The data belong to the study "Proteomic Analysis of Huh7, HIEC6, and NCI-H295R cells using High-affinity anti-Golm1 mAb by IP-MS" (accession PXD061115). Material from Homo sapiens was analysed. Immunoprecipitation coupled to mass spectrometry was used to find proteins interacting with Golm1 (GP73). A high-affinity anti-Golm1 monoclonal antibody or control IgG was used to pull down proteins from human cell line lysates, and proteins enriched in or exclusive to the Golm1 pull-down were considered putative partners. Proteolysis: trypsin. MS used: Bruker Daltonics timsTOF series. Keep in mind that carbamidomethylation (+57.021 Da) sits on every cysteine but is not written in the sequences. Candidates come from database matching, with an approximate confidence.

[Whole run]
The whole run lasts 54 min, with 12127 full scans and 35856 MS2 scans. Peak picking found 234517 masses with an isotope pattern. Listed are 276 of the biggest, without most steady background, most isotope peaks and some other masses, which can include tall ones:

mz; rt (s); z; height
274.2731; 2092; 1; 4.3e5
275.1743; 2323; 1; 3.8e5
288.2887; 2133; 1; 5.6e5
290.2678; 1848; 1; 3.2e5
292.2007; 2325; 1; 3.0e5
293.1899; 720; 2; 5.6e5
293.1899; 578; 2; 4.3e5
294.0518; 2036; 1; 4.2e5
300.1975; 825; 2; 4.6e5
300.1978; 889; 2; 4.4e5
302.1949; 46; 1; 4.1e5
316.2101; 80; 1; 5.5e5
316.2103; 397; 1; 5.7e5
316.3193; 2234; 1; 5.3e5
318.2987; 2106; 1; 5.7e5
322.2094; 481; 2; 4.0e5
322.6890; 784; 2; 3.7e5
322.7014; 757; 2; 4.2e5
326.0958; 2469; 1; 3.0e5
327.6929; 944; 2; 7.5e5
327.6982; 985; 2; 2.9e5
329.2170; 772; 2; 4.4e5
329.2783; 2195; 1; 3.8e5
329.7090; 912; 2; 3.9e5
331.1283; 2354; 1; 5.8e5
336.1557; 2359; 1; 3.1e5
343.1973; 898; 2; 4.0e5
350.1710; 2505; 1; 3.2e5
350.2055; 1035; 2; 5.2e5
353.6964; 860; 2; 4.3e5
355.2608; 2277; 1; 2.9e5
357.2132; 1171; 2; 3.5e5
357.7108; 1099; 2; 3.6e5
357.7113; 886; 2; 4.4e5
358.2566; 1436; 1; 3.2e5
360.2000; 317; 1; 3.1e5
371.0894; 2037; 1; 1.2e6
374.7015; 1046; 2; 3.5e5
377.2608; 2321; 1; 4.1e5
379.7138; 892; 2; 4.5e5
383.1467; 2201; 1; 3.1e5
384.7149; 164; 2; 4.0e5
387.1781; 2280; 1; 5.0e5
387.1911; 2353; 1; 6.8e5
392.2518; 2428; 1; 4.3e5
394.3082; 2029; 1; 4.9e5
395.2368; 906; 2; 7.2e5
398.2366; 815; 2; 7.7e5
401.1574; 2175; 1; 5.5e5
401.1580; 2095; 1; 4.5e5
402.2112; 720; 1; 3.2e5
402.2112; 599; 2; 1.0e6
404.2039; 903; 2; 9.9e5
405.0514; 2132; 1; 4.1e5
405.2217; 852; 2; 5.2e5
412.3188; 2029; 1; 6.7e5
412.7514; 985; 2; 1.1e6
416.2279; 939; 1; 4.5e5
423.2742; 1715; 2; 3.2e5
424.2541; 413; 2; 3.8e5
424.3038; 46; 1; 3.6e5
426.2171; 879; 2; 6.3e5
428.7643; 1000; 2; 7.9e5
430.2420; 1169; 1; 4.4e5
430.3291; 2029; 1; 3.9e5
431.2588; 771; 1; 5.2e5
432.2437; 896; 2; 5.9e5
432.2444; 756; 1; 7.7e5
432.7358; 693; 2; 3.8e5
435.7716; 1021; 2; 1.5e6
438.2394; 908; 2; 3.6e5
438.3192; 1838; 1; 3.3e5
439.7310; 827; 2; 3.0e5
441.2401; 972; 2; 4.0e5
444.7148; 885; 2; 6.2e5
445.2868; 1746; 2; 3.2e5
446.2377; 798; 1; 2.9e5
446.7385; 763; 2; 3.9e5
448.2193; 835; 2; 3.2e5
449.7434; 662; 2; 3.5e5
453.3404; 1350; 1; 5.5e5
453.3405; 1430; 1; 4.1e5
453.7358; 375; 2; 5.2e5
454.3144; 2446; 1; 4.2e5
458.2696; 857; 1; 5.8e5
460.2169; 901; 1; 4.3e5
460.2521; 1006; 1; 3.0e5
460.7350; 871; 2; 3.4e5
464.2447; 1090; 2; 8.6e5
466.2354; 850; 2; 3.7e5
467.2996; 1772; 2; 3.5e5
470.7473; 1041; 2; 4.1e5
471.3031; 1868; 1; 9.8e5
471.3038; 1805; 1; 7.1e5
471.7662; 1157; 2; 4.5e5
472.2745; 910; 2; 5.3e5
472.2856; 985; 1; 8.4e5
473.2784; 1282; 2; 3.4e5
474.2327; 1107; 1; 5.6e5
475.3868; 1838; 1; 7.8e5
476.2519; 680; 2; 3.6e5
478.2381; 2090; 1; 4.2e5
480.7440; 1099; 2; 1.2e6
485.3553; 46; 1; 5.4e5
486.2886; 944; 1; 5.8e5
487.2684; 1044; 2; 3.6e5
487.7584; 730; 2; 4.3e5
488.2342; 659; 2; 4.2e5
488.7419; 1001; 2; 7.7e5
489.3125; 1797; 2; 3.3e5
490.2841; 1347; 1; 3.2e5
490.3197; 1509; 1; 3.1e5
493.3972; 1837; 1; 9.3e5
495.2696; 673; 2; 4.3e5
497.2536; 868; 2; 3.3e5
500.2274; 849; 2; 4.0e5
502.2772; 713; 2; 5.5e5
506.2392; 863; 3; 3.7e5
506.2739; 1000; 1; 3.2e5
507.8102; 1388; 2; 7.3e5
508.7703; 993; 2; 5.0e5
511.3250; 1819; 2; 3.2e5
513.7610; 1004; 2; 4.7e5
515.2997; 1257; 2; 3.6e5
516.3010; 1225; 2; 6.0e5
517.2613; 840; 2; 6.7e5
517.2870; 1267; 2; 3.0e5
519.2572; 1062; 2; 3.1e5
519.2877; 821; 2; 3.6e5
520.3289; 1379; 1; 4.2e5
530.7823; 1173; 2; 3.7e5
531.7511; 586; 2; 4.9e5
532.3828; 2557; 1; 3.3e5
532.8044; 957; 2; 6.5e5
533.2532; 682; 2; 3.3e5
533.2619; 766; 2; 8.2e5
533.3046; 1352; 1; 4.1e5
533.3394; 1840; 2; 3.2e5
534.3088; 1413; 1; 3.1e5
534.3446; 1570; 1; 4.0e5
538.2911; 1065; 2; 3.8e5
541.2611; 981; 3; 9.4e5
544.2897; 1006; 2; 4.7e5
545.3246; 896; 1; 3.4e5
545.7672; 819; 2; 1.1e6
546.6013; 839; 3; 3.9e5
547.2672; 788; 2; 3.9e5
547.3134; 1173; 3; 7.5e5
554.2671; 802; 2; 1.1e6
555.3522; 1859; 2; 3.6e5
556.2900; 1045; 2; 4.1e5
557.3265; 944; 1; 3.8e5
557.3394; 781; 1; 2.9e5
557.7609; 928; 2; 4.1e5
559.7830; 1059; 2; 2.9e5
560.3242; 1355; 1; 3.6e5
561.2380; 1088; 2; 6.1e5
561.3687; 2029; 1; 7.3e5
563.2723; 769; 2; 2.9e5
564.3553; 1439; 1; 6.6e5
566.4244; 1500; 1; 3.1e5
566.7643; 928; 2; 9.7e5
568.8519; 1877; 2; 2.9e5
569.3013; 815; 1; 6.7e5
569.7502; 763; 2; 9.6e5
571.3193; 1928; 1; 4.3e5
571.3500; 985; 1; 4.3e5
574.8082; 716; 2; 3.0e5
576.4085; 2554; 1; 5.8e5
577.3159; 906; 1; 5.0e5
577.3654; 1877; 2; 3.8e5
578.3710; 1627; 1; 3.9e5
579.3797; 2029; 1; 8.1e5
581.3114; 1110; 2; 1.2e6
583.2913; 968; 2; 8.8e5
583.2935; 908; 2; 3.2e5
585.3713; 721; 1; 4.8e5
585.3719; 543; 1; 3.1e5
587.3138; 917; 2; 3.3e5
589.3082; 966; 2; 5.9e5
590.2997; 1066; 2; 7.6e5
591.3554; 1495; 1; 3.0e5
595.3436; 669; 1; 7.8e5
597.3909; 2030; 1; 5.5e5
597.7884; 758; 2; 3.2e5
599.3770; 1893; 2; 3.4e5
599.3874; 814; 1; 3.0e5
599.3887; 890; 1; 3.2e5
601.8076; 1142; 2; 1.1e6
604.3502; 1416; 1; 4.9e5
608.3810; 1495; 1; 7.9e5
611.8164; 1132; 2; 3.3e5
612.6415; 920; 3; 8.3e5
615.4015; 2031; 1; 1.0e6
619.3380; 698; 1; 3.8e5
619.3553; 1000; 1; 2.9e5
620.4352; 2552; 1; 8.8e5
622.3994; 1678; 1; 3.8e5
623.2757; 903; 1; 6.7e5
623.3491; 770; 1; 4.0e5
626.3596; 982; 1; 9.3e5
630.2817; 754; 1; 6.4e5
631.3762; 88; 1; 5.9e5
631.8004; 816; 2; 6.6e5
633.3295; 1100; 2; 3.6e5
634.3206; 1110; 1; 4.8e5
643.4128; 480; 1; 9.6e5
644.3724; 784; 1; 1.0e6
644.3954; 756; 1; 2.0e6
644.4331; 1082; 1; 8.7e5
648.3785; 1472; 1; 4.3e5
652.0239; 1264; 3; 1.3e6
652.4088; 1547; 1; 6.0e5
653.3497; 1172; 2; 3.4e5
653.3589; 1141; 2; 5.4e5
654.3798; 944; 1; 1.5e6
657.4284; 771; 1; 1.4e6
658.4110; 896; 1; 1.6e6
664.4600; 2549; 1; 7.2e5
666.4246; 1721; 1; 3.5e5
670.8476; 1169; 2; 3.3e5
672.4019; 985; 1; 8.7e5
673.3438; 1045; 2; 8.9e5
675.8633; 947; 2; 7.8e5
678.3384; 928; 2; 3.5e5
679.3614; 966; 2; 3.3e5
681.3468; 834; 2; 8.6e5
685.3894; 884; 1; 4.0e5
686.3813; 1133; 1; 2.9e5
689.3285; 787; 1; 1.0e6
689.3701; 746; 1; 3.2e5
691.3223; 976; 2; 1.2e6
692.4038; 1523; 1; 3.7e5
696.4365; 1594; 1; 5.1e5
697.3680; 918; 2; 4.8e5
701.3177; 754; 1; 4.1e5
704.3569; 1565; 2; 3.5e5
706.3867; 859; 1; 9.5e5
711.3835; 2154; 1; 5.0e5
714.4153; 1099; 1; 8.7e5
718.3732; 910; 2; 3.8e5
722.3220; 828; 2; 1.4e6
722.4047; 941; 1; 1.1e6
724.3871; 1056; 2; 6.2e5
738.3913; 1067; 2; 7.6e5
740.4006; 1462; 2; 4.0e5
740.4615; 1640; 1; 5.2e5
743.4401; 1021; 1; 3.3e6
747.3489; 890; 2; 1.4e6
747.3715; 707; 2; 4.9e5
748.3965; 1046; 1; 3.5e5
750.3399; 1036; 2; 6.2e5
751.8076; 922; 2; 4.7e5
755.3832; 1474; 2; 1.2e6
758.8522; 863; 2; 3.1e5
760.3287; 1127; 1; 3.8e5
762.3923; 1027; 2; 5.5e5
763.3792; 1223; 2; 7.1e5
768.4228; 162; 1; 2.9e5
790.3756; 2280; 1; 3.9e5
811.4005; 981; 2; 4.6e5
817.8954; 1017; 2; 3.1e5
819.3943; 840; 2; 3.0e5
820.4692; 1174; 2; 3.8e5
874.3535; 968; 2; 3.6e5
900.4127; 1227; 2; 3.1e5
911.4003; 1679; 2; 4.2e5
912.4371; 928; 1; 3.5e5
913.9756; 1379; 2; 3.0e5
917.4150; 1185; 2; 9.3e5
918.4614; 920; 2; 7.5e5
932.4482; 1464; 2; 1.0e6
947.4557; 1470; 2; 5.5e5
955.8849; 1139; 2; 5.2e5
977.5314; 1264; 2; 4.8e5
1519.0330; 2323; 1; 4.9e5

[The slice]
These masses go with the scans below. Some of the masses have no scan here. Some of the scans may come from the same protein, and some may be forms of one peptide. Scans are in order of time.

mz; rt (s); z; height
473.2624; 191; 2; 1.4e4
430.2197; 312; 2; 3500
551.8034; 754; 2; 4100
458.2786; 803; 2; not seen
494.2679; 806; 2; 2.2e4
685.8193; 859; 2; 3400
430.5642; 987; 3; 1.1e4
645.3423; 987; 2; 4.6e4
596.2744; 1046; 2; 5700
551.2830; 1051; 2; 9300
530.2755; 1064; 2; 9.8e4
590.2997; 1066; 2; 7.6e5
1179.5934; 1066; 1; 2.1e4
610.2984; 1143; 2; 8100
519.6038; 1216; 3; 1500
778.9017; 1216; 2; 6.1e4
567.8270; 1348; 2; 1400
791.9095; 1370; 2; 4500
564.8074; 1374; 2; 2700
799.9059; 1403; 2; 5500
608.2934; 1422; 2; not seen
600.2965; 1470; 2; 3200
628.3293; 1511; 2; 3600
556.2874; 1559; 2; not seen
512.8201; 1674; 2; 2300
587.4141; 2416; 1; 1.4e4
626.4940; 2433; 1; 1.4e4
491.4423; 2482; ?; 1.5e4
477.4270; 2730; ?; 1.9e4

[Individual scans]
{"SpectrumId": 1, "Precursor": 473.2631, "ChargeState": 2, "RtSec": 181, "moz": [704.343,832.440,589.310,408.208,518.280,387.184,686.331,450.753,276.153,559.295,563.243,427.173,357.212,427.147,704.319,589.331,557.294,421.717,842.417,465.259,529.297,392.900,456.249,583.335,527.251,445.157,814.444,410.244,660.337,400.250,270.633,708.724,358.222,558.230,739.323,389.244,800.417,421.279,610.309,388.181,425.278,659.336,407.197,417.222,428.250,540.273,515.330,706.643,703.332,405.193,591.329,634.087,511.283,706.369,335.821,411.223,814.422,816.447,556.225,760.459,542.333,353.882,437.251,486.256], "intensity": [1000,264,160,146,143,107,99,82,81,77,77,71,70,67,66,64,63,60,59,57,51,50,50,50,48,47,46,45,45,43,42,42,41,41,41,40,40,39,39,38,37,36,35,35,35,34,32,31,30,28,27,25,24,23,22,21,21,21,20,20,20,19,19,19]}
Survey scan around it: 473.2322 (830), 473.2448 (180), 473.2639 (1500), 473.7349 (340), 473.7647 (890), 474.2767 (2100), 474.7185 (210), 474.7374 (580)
Fragment annotation: y2 +EK 276.153, y3 +E 405.193, y4 +I 518.280, y5 +A 589.310, y6 +D 704.343, y7 +K 832.440, b3 +LKD 357.212, b4 +A 428.250, y3-H2O 387.184, y6-H2O 686.331, y7-H2O 814.422, y7-NH3^2+ 408.208, b4-H2O 410.244, b4-NH3 411.223, a4 400.250
Best candidate: LKDAIEEK
Posterior probability: 0.99
Alternatives: none close

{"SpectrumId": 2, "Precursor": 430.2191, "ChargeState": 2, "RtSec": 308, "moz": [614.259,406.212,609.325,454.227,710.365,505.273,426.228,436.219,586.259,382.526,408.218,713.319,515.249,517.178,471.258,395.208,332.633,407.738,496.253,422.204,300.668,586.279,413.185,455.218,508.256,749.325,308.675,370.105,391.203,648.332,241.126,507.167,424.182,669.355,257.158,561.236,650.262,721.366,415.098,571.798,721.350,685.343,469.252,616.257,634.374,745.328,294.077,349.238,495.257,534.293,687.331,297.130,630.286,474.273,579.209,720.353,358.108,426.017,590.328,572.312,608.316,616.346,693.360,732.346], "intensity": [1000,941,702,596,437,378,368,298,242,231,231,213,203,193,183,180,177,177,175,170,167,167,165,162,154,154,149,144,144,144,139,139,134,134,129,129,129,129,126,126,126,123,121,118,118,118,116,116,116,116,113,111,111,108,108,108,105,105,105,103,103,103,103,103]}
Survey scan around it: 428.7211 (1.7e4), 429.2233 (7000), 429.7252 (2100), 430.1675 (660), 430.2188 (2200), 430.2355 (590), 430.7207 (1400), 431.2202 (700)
Fragment annotation: y3 +CVK 406.212, y4 +V 505.273, b4 454.227, b5 +C 614.259, b6 +V 713.319, y5-NH3 616.346, y5-NH3^2+ 308.675, b4-H2O 436.219, a5 586.259
Best candidate: (pyro)-QDKVCVK
Posterior probability: 0.85
Alternatives: none close

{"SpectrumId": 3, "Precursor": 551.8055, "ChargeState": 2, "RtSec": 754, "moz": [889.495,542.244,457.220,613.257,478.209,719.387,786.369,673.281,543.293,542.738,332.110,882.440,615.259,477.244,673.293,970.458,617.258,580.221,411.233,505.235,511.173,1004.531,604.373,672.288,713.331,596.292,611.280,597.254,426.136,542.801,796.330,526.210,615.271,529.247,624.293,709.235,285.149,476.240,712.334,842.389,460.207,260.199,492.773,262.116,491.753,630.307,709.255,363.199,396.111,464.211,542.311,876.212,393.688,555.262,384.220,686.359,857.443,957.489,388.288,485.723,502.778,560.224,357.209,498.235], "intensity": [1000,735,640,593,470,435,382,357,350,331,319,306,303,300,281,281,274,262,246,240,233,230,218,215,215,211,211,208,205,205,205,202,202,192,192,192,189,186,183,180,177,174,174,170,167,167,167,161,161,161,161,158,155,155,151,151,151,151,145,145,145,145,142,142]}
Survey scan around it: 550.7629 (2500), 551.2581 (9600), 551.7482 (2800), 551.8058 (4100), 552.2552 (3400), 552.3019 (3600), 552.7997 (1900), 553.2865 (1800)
Fragment annotation: y2 +IK 260.199, y3 +K 388.288, y5 +ES 604.373, y6 +D 719.387, y8 +GL 889.495, b4 384.220, parent-H2O^2+ 542.801, parent-NH3^2+ 543.293
Best candidate: VNGLDESKIK
Posterior probability: 0.95
Alternatives: none close

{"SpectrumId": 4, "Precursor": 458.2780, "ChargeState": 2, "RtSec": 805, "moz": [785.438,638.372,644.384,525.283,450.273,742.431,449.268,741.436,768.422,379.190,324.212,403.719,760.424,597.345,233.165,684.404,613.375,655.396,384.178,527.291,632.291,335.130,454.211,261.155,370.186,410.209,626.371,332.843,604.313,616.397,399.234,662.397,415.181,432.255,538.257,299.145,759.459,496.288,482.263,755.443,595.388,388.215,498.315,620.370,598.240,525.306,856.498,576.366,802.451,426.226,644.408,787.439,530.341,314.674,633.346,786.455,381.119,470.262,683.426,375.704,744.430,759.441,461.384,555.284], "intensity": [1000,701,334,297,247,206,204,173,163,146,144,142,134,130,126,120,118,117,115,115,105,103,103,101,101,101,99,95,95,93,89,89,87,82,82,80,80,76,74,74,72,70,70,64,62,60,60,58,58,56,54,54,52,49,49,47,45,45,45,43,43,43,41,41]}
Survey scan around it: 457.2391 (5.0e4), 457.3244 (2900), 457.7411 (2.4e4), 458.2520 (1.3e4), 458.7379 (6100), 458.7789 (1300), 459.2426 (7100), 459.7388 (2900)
Fragment annotation: y5 655.396, b2 +IF 261.155, b4 +IR 530.341, b5 +N 644.384, b6 +P 741.436, y4-NH3 525.283, y5-NH3 638.372, y6-NH3 785.438, b5-H2O 626.371, a2 233.165, parent-H2O^2+ 449.268
Best candidate: IFIRNPR
Posterior probability: 0.85
Alternatives: none close

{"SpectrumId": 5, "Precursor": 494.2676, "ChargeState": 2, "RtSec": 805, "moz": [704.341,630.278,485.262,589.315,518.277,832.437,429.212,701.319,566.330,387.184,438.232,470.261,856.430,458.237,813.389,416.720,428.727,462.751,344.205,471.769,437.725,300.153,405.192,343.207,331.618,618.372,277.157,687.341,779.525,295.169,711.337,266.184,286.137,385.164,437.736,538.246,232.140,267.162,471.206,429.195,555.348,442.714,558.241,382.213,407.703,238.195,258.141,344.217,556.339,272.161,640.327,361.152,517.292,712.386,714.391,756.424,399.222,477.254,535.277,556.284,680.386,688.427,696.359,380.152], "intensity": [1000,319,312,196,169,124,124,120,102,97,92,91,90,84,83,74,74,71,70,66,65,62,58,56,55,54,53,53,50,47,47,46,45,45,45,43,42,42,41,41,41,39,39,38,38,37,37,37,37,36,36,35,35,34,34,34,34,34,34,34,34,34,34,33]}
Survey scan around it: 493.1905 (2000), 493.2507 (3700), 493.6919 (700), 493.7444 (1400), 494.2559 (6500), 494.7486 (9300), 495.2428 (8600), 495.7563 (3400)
Against scan 1, the neutral mass is about 42.01 Da heavier. Recurring here: scan 1's y3, y4, y5, y6 and y7. Shifted by that mass: that scan's b3 to 399.222, b4 to 470.261.
Fragment annotation: y3 +EEK 405.192, y4 +I 518.277, y5 +A 589.315, y5^2+ 295.169, y6 +D 704.341, y7 +K 832.437, y7^2+ 416.720, b3 +(ac)-LKD 399.222, b4 +A 470.261, b6 +IE 712.386, y2-H2O 258.141, y3-H2O 387.184, b2-H2O 266.184, parent-H2O^2+ 485.262, internal DAI 300.153, internal DAIE 429.195
Best candidate: (ac)-LKDAIEEK
Posterior probability: 0.85
Alternatives: none close

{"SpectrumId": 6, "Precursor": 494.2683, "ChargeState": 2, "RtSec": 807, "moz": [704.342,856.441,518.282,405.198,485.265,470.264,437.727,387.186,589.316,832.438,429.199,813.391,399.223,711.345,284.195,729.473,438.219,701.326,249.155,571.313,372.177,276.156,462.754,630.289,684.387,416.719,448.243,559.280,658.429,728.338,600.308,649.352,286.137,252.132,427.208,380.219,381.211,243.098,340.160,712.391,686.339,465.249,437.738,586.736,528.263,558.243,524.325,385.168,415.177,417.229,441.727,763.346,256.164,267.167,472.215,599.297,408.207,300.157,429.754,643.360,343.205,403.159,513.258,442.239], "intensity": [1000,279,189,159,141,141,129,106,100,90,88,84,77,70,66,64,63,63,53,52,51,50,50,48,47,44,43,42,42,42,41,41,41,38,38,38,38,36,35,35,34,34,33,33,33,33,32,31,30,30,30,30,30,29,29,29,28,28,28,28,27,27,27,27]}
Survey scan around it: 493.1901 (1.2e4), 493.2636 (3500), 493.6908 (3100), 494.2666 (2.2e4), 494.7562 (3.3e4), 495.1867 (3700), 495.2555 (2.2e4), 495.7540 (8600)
The same precursor as scan 5 and at about the same time. The peaks in common include scan 5's b4, b6, y3, y4, y5, y6, y7 and y7^2+.
Fragment annotation: y2 +EK 276.156, y3 +E 405.198, y4 +I 518.282, y5 +A 589.316, y6 +D 704.342, y7 +K 832.438, y7^2+ 416.719, b2 +(ac)-LK 284.195, b3 +D 399.223, b4 +A 470.264, b6 +IE 712.391, y3-H2O 387.186, y5-H2O 571.313, y6-H2O 686.339, y7-NH3^2+ 408.207, b2-NH3 267.167, b3-H2O 381.211, a6 684.387, parent-H2O^2+ 485.265, internal DAI 300.157, internal IEE 372.177, internal DAIE 429.199
Best candidate: (ac)-LKDAIEEK
Posterior probability: 0.80
Alternatives: none close

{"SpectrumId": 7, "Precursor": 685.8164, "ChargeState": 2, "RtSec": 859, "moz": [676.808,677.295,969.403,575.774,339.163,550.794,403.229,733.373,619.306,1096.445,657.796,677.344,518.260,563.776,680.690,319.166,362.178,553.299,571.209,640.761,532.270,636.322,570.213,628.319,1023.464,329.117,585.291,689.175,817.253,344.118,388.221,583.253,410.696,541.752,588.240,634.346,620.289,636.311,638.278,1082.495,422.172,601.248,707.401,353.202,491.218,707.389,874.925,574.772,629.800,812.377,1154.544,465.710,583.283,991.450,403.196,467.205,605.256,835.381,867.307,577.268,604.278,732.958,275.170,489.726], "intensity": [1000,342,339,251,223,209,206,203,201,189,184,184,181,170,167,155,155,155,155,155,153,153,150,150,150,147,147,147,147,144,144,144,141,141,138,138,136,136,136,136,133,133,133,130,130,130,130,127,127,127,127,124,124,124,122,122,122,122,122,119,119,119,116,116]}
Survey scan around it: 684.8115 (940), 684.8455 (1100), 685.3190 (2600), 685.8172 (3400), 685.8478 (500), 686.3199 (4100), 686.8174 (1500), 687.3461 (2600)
Fragment annotation: y2 +QK 275.170, y3 +Q 403.229, y4 +D 518.260, y5 +T 619.306, y9^2+ 583.283, b2 +(ac)-YR 362.178, b4 +DQ 605.256, y8-H2O 991.450, y9-NH3^2+ 574.772, b4-NH3 588.240, b6-H2O 835.381, a4 577.268, parent-H2O^2+ 676.808, parent-NH3^2+ 677.295
Best candidate: (ac)-YRDQFTDQQK
Posterior probability: 0.85
Alternatives: none close

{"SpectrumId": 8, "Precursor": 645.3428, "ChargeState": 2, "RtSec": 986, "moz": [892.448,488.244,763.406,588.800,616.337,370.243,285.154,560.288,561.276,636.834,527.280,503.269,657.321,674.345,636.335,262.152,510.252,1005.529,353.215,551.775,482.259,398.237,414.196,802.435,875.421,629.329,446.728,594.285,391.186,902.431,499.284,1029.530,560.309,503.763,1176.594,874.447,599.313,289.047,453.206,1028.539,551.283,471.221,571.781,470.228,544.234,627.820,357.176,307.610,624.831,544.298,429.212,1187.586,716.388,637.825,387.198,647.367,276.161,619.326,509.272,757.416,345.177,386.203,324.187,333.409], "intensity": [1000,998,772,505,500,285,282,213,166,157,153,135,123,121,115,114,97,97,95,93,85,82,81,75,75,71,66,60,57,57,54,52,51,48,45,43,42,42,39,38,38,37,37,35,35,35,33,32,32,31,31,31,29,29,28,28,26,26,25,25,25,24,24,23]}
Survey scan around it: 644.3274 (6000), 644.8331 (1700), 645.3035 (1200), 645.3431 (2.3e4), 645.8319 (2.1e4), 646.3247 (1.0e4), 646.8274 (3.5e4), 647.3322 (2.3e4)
Fragment annotation: y2 +SR 262.152, y4 +PE 488.244, y5 +K 616.337, y6 +F 763.406, y7 +E 892.448, y7^2+ 446.728, y8 +I 1005.529, y8^2+ 503.269, y9^2+ +N 560.288, y10 +G 1176.594, y10^2+ 588.800, b3 +LGN 285.154, b4 +I 398.237, b5 +E 527.280, b6 +F 674.345, b7 +K 802.435, b9 +PE 1028.539, y4-H2O 470.228, y4-NH3 471.221, y5-NH3 599.313, y7-NH3 875.421, y9-H2O^2+ 551.283, y9-NH3^2+ 551.775, b5-H2O 509.272, b5-NH3 510.252, b6-NH3 657.321, a4 370.243, a5 499.284, parent-H2O^2+ 636.335, parent-NH3^2+ 636.834, internal NIE 357.176, internal GNIE 414.196
Best candidate: LGNIEFKPESR
Posterior probability: 0.99
Alternatives: none close

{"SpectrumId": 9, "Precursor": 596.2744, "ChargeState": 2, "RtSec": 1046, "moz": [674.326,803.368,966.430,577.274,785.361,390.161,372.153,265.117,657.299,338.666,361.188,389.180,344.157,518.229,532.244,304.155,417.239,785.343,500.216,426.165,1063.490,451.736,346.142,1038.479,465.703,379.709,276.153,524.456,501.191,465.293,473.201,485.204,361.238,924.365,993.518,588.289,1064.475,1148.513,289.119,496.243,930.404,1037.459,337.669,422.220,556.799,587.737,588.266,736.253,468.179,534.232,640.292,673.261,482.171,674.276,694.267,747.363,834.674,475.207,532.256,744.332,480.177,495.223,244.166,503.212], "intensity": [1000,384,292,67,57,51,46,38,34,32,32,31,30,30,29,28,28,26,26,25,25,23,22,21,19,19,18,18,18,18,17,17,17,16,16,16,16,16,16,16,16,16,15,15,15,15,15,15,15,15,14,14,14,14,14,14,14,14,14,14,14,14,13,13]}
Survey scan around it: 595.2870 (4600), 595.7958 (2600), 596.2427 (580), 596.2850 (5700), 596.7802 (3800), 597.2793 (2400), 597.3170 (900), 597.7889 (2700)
Fragment annotation: y3 +LER 417.239, y4 +C 577.274, y5 +P 674.326, y5^2+ 337.669, y6 +E 803.368, y7 +Y 966.430, y8 +A 1037.459, b3 +(+26)-QAY 389.180, y5-NH3 657.299, y6-H2O 785.361, y7-NH3^2+ 475.207, b3-NH3 372.153, b4-H2O 500.216, b4-NH3 501.191, a3 361.188, internal YEP 390.161
Best candidate: (+26)-QAYEPCLER
Posterior probability: 0.50
Alternatives: none close

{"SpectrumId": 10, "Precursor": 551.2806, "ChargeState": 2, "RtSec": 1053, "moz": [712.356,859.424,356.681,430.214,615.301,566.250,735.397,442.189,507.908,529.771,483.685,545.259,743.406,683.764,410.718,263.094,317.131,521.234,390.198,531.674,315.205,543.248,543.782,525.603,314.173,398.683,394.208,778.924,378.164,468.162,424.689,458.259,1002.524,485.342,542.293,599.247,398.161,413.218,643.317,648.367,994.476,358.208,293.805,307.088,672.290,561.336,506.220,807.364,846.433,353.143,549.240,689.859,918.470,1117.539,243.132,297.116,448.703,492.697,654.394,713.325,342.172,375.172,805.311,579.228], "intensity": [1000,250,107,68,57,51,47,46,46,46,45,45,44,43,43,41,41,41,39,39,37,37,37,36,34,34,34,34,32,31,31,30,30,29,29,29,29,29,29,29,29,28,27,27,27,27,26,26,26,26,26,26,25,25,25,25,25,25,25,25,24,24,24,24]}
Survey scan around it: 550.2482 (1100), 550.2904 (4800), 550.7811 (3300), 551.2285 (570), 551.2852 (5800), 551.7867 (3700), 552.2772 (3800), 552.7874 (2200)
Fragment annotation: y3 +PAK 315.205, y6 +EGN 615.301, y7 +P 712.356, y7^2+ 356.681, y8 +F 859.424, y8^2+ 430.214, b2 +(ac)-SL 243.132, b3 +F 390.198, internal LFP 358.208, internal PEGN 398.161, internal PEGNPA 566.250
Best candidate: (ac)-SLFPEGNPAK
Posterior probability: 0.35
Alternatives: none close

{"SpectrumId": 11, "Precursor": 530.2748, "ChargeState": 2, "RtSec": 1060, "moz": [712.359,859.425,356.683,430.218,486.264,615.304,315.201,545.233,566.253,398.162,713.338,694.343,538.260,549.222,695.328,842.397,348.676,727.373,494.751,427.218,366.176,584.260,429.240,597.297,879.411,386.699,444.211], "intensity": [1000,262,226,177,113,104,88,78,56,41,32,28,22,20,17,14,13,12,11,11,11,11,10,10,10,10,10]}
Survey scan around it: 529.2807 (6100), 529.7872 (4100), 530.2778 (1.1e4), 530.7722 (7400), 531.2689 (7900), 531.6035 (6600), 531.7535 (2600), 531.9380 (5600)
Fragment annotation: y3 +PAK 315.201, y4 +N 429.240, y5 +G 486.264, y6 +E 615.304, y7 +P 712.359, y7^2+ 356.683, y8 +F 859.425, y8^2+ 430.218, b8 842.397, y6-H2O 597.297, y7-H2O 694.343, y7-NH3 695.328, internal PEGN 398.162, internal PEGNPA 566.253
Best candidate: SLFPEGNPAK
Posterior probability: 0.99
Alternatives: none close

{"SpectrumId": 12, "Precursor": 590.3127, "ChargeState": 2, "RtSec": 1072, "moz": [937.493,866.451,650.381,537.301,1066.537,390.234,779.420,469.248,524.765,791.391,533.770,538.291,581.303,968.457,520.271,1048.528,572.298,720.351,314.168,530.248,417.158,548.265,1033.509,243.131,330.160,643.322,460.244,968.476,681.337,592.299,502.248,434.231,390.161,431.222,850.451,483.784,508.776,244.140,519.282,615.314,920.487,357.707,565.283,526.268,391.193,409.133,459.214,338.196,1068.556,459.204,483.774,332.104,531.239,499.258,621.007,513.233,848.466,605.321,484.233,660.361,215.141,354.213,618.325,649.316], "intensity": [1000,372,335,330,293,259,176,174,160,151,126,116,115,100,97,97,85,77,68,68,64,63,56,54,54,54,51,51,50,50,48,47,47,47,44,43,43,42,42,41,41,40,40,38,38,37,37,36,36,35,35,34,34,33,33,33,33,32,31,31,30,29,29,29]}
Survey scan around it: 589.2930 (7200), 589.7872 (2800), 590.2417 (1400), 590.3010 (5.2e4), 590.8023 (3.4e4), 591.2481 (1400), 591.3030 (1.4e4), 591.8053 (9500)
Fragment annotation: y3 +KDK 390.234, y4 +F 537.301, y5 +L 650.381, y6 +E 779.420, y7 +S 866.451, y8 +A 937.493, y8^2+ 469.248, y9 +E 1066.537, y9^2+ 533.770, b2 +LE 243.131, b3 +A 314.168, b5 +SE 530.248, b6 +L 643.322, b9 +FKD 1033.509, y4-H2O 519.282, y4-NH3 520.271, y8-H2O^2+ 460.244, y9-H2O 1048.528, y9-H2O^2+ 524.765, a2 215.141, a5 502.248, parent-H2O^2+ 581.303, internal SEL 330.160, internal FKD 391.193, internal EASE 417.158
Best candidate: LEASELFKDK
Posterior probability: 0.99
Alternatives: none close

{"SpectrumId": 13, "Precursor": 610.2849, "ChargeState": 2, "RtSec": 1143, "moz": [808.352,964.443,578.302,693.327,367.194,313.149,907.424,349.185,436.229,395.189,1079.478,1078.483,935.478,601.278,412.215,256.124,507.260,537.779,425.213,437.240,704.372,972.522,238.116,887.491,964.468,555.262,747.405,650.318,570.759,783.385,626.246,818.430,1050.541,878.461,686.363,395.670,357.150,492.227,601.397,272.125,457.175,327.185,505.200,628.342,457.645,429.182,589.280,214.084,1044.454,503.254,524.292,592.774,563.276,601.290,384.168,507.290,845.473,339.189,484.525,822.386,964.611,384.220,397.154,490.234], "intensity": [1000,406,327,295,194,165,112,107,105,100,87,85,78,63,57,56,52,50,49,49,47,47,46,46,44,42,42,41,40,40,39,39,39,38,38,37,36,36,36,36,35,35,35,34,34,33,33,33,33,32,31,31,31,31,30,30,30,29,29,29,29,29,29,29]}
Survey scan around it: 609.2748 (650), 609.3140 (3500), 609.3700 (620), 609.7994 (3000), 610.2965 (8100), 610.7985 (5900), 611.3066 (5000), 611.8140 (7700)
Fragment annotation: y3 +NFR 436.229, y4 +A 507.260, y5 +A 578.302, y6 +D 693.327, y7 +D 808.352, y8 +V 907.424, y9 +G 964.443, y10 +N 1078.483, b3 +(ac)-VNG 313.149, b4 +V 412.215, y4-NH3 490.234, y7-H2O^2+ 395.670, b2-H2O 238.116, b4-NH3 395.189, a4 384.220, parent-H2O^2+ 601.278, internal GVD 272.125, y10 iso1 1079.478
Best candidate: (ac)-VNGVDDAANFR
Posterior probability: 0.85
Alternatives: none close

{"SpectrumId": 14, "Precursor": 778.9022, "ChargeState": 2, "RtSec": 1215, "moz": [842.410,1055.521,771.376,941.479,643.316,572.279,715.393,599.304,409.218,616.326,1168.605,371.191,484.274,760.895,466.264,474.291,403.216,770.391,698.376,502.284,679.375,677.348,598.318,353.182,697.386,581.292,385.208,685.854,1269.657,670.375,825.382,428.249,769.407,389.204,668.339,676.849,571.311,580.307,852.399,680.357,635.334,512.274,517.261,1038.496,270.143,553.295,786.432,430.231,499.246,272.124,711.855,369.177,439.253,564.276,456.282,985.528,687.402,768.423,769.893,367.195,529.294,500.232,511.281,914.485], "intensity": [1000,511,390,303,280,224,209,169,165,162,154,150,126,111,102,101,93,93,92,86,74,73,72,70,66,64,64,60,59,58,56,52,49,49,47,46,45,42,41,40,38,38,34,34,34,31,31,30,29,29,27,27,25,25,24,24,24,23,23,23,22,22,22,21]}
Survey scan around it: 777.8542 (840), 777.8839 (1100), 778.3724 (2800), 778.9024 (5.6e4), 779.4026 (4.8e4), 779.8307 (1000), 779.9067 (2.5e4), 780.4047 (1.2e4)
Fragment annotation: y3 +YAR 409.218, y4 +Y 572.279, y5 +A 643.316, y6 +Q 771.376, y7 +A 842.410, y8 +V 941.479, y9 +N 1055.521, y10 +L 1168.605, y11 +T 1269.657, y11^2+ 635.334, y12^2+ +T 685.854, b4 389.204, b5 +L 502.284, b6 +N 616.326, b7 +V 715.393, b8 +A 786.432, b9 +Q 914.485, b10 +A 985.528, y7-NH3 825.382, y9-NH3 1038.496, y12-H2O^2+ 676.849, b3-H2O 270.143, b4-H2O 371.191, b5-H2O 484.274, b6-H2O 598.318, b6-NH3 599.304, b7-H2O 697.386, b8-H2O 768.423, b8-NH3 769.407, a5 474.291, a7 687.402, parent-H2O^2+ 769.893, parent-NH3^2+ 770.391, internal STTL 403.216, internal TLNV 428.249, internal TTLN 430.231, y12-H2O^2+ iso1 677.348
Best candidate: VSTTLNVAQAYYAR
Posterior probability: 0.99
Alternatives: none close

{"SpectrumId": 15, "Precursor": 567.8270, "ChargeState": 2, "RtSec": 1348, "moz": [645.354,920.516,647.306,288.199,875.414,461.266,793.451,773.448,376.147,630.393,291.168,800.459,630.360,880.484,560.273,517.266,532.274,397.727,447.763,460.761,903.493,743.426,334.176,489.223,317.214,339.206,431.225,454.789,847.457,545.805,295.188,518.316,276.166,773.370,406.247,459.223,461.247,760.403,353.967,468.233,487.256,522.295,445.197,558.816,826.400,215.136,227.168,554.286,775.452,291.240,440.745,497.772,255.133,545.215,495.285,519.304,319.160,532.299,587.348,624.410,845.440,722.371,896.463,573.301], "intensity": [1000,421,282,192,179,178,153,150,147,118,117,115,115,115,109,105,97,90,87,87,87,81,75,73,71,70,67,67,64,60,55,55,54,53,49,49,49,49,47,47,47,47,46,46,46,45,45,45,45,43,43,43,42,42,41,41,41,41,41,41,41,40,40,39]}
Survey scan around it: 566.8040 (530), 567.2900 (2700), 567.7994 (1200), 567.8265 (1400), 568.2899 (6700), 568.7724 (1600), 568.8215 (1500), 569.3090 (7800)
Fragment annotation: y2 +LR 288.199, y4 +ED 532.274, y5 +L 645.354, y6 +K 773.448, y7 +F 920.516, y7^2+ 460.761, b2 +TL 215.136, b7 847.457, y7-NH3 903.493, parent-H2O^2+ 558.816
Best candidate: TLFKLEDLR
Posterior probability: 0.99
Alternatives: none close

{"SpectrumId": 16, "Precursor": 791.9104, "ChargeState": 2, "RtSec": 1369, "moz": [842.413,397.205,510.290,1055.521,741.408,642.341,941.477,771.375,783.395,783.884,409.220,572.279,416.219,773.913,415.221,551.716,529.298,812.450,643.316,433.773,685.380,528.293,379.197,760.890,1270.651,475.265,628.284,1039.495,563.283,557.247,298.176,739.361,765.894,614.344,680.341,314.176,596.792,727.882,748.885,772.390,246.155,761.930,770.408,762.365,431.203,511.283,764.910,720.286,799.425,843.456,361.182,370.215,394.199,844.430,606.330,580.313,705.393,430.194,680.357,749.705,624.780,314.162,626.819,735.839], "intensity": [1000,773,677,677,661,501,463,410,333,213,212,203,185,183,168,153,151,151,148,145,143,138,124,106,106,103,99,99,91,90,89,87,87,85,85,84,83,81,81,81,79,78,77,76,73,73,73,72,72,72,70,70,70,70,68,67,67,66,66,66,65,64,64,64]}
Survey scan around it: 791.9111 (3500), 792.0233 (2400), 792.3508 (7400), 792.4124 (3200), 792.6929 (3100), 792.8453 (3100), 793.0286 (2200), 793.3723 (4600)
Against scan 14, this peptide measures about 26.02 Da heavier. Recurring here: scan 14's y3, y4, y5, y6, y7, y8 and y9. Shifted by that mass: that scan's b4 to 415.221, b5 to 528.293, b6 to 642.341, b7 to 741.408, b8 to 812.450.
Fragment annotation: y2 +AR 246.155, y3 +Y 409.220, y4 +Y 572.279, y5 +A 643.316, y6 +Q 771.375, y7 +A 842.413, y8 +V 941.477, y9 +N 1055.521, b3 +(+26)-VST 314.176, b4 +T 415.221, b5 +L 528.293, b6 +N 642.341, b7 +V 741.408, b8 +A 812.450, y11-NH3^2+ 626.819, b4-H2O 397.205, b5-H2O 510.290, a6 614.344, parent-NH3^2+ 783.395
Best candidate: (+26)-VSTTLNVAQAYYAR
Posterior probability: 0.90
Alternatives: none close

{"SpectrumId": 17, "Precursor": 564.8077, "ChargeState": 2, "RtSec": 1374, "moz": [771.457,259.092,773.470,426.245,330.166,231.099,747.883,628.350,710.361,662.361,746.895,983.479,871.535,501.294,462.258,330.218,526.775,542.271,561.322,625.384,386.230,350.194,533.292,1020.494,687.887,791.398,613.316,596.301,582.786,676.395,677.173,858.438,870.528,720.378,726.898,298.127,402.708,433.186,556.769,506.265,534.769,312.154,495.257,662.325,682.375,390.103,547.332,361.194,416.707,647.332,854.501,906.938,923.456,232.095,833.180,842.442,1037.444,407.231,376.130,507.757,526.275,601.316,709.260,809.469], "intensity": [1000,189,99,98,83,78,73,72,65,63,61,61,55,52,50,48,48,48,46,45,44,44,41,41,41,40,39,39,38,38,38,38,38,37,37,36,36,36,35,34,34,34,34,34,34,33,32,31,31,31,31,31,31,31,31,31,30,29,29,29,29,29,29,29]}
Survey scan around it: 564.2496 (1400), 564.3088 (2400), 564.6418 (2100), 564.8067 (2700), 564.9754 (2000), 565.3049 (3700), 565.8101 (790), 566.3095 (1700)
Fragment annotation: y4 462.258, y5 +V 561.322, y7 +PL 771.457, y7^2+ 386.230, y8 +V 870.528, b2 +(ac)-SE 259.092, a2 231.099, a3 330.166
Best candidate: (ac)-SEVPLVDVTK
Posterior probability: 0.35
Alternatives: none close

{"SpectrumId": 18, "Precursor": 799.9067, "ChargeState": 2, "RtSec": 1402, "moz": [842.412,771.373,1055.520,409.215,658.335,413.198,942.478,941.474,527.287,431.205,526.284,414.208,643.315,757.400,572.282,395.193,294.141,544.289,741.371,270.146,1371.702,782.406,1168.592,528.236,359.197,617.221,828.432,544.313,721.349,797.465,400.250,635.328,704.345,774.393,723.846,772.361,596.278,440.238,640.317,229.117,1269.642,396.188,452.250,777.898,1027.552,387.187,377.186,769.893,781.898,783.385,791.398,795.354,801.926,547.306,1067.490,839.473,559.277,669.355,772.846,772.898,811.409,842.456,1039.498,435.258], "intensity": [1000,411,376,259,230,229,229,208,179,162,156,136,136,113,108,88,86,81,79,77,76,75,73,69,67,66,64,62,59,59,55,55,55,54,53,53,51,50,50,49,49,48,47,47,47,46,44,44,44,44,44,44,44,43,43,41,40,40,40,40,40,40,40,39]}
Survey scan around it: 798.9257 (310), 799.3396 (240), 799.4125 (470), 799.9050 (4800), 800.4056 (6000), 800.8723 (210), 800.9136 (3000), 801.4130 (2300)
Against scan 14, the neutral mass is about 42.01 Da heavier. The peaks in common include that scan's y5, y6, y7, y8, y9, y10, y11 and y11^2+. Shifted by that mass: scan 14's b4 to 431.205, b5 to 544.289, b6 to 658.335, b7 to 757.400, b8 to 828.432.
Fragment annotation: y3 +YAR 409.215, y4 +Y 572.282, y5 +A 643.315, y6 +Q 771.373, y7 +A 842.412, y8 +V 941.474, y9 +N 1055.520, y10 +L 1168.592, y11 +T 1269.642, y11^2+ 635.328, b2 +(ac)-VS 229.117, b4 +TT 431.205, b5 +L 544.289, b6 +N 658.335, b7 +V 757.400, b8 +A 828.432, b10 +QA 1027.552, b4-H2O 413.198, b5-H2O 526.284, b6-H2O 640.317, b8-NH3 811.409, parent-NH3^2+ 791.398, y8 iso1 942.478
Best candidate: (ac)-VSTTLNVAQAYYAR
Posterior probability: 0.85
Alternatives: none close

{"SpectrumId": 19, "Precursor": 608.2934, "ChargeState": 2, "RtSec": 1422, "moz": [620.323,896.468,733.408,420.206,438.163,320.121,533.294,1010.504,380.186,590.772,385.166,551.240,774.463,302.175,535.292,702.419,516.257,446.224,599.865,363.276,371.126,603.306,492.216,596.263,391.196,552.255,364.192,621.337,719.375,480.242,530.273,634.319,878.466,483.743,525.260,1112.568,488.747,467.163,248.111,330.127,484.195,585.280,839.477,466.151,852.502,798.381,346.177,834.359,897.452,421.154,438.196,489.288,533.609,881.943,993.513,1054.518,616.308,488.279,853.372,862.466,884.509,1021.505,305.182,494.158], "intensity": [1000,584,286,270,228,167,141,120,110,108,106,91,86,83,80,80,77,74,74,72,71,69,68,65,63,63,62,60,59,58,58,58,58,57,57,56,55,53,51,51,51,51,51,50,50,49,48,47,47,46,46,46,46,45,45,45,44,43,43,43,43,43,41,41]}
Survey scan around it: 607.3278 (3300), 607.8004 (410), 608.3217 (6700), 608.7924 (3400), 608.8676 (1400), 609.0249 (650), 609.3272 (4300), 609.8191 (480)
Fragment annotation: y3 +SAK 305.182, y4 +D 420.206, y5 +L 533.294, y6 +S 620.323, y7 +L 733.408, y8 +Y 896.468, y9 +N 1010.504, b2 +(ac)-YN 320.121, b4 +YL 596.263, y5-NH3 516.257, y6-NH3 603.306, y8-H2O 878.466, b3-NH3 466.151, internal NYL 391.196
Best candidate: (ac)-YNYLSLDSAK
Posterior probability: 0.85
Alternatives: none close

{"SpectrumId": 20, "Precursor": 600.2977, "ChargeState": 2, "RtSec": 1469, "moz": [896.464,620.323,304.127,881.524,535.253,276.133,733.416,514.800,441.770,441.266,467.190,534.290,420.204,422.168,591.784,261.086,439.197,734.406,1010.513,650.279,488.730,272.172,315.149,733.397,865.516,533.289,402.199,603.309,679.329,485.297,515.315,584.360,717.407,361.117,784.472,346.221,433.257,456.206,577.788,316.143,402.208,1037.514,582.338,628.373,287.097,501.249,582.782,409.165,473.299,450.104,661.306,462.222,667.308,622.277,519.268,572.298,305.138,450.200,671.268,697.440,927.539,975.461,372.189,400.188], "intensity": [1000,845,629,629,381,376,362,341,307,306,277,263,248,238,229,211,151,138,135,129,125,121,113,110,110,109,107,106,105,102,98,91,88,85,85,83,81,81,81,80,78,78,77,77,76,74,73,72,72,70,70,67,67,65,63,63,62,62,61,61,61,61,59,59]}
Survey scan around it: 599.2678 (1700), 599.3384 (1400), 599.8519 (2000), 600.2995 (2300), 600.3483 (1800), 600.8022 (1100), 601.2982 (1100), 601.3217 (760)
Relative to scan 19, this peptide measures about 15.99 Da lighter. Shared peaks include scan 19's y4, y5, y6, y7, y8 and y9. Shifted by that mass: scan 19's b2 to 304.127.
Fragment annotation: y4 420.204, y5 +L 533.289, y6 +S 620.323, y7 +L 733.416, y8 +Y 896.464, y9 +N 1010.513, b2 +(+26)-YN 304.127, b3 +Y 467.190, b5 +LS 667.308, y4-H2O 402.199, b2-NH3 287.097, b5-NH3 650.279, a2 276.133, a3 439.197, parent-NH3^2+ 591.784
Best candidate: (+26)-YNYLSLDSAK
Posterior probability: 0.85
Alternatives: none close

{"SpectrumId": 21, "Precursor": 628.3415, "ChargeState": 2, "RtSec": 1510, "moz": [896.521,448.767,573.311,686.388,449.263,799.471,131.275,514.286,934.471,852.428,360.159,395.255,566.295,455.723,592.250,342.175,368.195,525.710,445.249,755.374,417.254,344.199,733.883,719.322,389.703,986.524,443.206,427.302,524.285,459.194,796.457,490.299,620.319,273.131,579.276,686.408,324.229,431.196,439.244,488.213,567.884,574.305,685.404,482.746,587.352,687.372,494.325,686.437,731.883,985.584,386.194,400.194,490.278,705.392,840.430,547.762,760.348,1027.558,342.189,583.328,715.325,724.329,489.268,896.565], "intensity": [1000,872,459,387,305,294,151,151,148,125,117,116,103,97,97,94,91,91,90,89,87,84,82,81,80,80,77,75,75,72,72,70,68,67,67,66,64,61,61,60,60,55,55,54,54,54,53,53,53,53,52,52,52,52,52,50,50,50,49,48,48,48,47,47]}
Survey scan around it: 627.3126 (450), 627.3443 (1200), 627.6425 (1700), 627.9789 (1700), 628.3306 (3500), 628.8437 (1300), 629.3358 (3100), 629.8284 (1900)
Fragment annotation: y4 445.249, y5 +Q 573.311, y6 +L 686.388, y7 +L 799.471, y8 +P 896.521, y8^2+ 448.767, y9 +M 1027.558, y9^2+ 514.286, b3 +DLM 360.159
Best candidate: DLMPLLQGNVR
Posterior probability: 0.99
Alternatives: none close

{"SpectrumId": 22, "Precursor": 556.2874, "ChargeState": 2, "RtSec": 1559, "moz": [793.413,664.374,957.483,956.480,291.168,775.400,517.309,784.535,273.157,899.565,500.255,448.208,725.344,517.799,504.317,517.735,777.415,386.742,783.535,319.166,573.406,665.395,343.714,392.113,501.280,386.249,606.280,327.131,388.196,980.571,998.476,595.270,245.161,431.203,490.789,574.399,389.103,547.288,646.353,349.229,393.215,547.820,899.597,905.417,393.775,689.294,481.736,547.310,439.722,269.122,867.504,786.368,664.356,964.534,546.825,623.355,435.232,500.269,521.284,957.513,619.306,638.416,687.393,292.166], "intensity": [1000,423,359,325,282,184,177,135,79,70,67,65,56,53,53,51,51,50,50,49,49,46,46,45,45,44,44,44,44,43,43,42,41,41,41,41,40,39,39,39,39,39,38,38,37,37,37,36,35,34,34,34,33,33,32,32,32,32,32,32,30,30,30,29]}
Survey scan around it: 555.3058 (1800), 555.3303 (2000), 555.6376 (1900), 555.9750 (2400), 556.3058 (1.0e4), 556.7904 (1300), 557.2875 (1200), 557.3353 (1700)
Fragment annotation: y4 517.309, y5 +F 664.374, y6 +E 793.413, y7 +Y 956.480, b2 +(ac)-IY 319.166, b3 +E 448.208, b4 +F 595.270, y6-H2O 775.400, a2 291.168, parent-H2O^2+ 547.288, y7 iso1 957.483
Best candidate: (ac)-IYEFTLQR
Posterior probability: 0.85
Alternatives: none close

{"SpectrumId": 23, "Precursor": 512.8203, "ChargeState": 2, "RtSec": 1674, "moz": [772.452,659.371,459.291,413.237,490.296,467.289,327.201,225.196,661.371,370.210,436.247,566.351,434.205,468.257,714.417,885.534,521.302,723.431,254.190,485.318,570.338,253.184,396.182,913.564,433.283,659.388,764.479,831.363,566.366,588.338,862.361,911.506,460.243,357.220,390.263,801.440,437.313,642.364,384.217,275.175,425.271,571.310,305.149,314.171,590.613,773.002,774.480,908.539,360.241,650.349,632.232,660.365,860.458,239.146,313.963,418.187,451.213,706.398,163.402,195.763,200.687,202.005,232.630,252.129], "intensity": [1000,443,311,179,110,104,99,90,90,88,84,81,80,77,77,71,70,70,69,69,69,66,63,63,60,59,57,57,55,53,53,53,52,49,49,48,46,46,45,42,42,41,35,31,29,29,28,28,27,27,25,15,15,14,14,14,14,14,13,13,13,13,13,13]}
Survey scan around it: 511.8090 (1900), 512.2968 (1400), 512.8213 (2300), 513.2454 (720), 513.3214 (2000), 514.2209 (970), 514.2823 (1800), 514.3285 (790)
Fragment annotation: y4 459.291, y5 +E 588.338, y6 +A 659.371, y7 +I 772.452, y8 +I 885.534, b4 437.313, b5 +E 566.351, b7 +VV 764.479, y5-NH3 571.310, a2 225.196, internal IAE 314.171, internal IAEV 413.237
Best candidate: (+26)-IIIAEVVNK
Posterior probability: 0.85
Alternatives: none close

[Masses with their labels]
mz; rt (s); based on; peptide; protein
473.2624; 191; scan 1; LKDAIEEK; MYO1B
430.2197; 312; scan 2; (pyro)-QDKVCVK; MYO1B
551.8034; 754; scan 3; VNGLDESKIK; MYO1B
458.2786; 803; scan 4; IFIRNPR; MYO1B
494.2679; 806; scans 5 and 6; (ac)-LKDAIEEK; MYO1B
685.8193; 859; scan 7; (ac)-YRDQFTDQQK; MYO1B
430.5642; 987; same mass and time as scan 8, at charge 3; LGNIEFKPESR; MYO1B
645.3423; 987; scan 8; LGNIEFKPESR; MYO1B
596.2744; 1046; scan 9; (+26)-QAYEPCLER (uncertain); MYO1B, if the peptide is right
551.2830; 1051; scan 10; (ac)-SLFPEGNPAK (only a guess); MYO1B, if the peptide is right
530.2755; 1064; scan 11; SLFPEGNPAK; MYO1B
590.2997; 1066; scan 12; LEASELFKDK; MYO1B
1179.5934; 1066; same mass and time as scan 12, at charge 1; LEASELFKDK; MYO1B
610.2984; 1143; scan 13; (ac)-VNGVDDAANFR; MYO1B
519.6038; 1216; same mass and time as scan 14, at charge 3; VSTTLNVAQAYYAR; MYO1B
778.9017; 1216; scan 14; VSTTLNVAQAYYAR; MYO1B
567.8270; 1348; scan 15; TLFKLEDLR; MYO1B
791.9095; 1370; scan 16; (+26)-VSTTLNVAQAYYAR; MYO1B
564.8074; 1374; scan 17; (ac)-SEVPLVDVTK (only a guess); MYO1B, if the peptide is right
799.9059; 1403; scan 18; (ac)-VSTTLNVAQAYYAR; MYO1B
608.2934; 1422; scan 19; (ac)-YNYLSLDSAK; MYO1B
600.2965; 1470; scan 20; (+26)-YNYLSLDSAK; MYO1B
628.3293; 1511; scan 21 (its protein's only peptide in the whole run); DLMPLLQGNVR; ARSF (rests on one peptide)
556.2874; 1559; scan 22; (ac)-IYEFTLQR; MYO1B
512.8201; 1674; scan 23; (+26)-IIIAEVVNK; MYO1B
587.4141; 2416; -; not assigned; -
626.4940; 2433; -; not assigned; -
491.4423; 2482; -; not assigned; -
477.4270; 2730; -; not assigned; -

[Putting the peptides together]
- Scans 1, 2, 3, 4, 5, 7, 8, 11, 12, 13, 14, 15, 16, 18, 19, 20, 22 and 23: 14 peptides of Unconventional myosin-Ib (MYO1B, O43795). These scans cover residues 232-252, 281-301, 336-349, 552-561, 685-700, 869-876, 926-935, 942-951, 979-995 and 1103-1109 of its 1136 residues. Scans 6, 9, 10 and 17 may belong here too.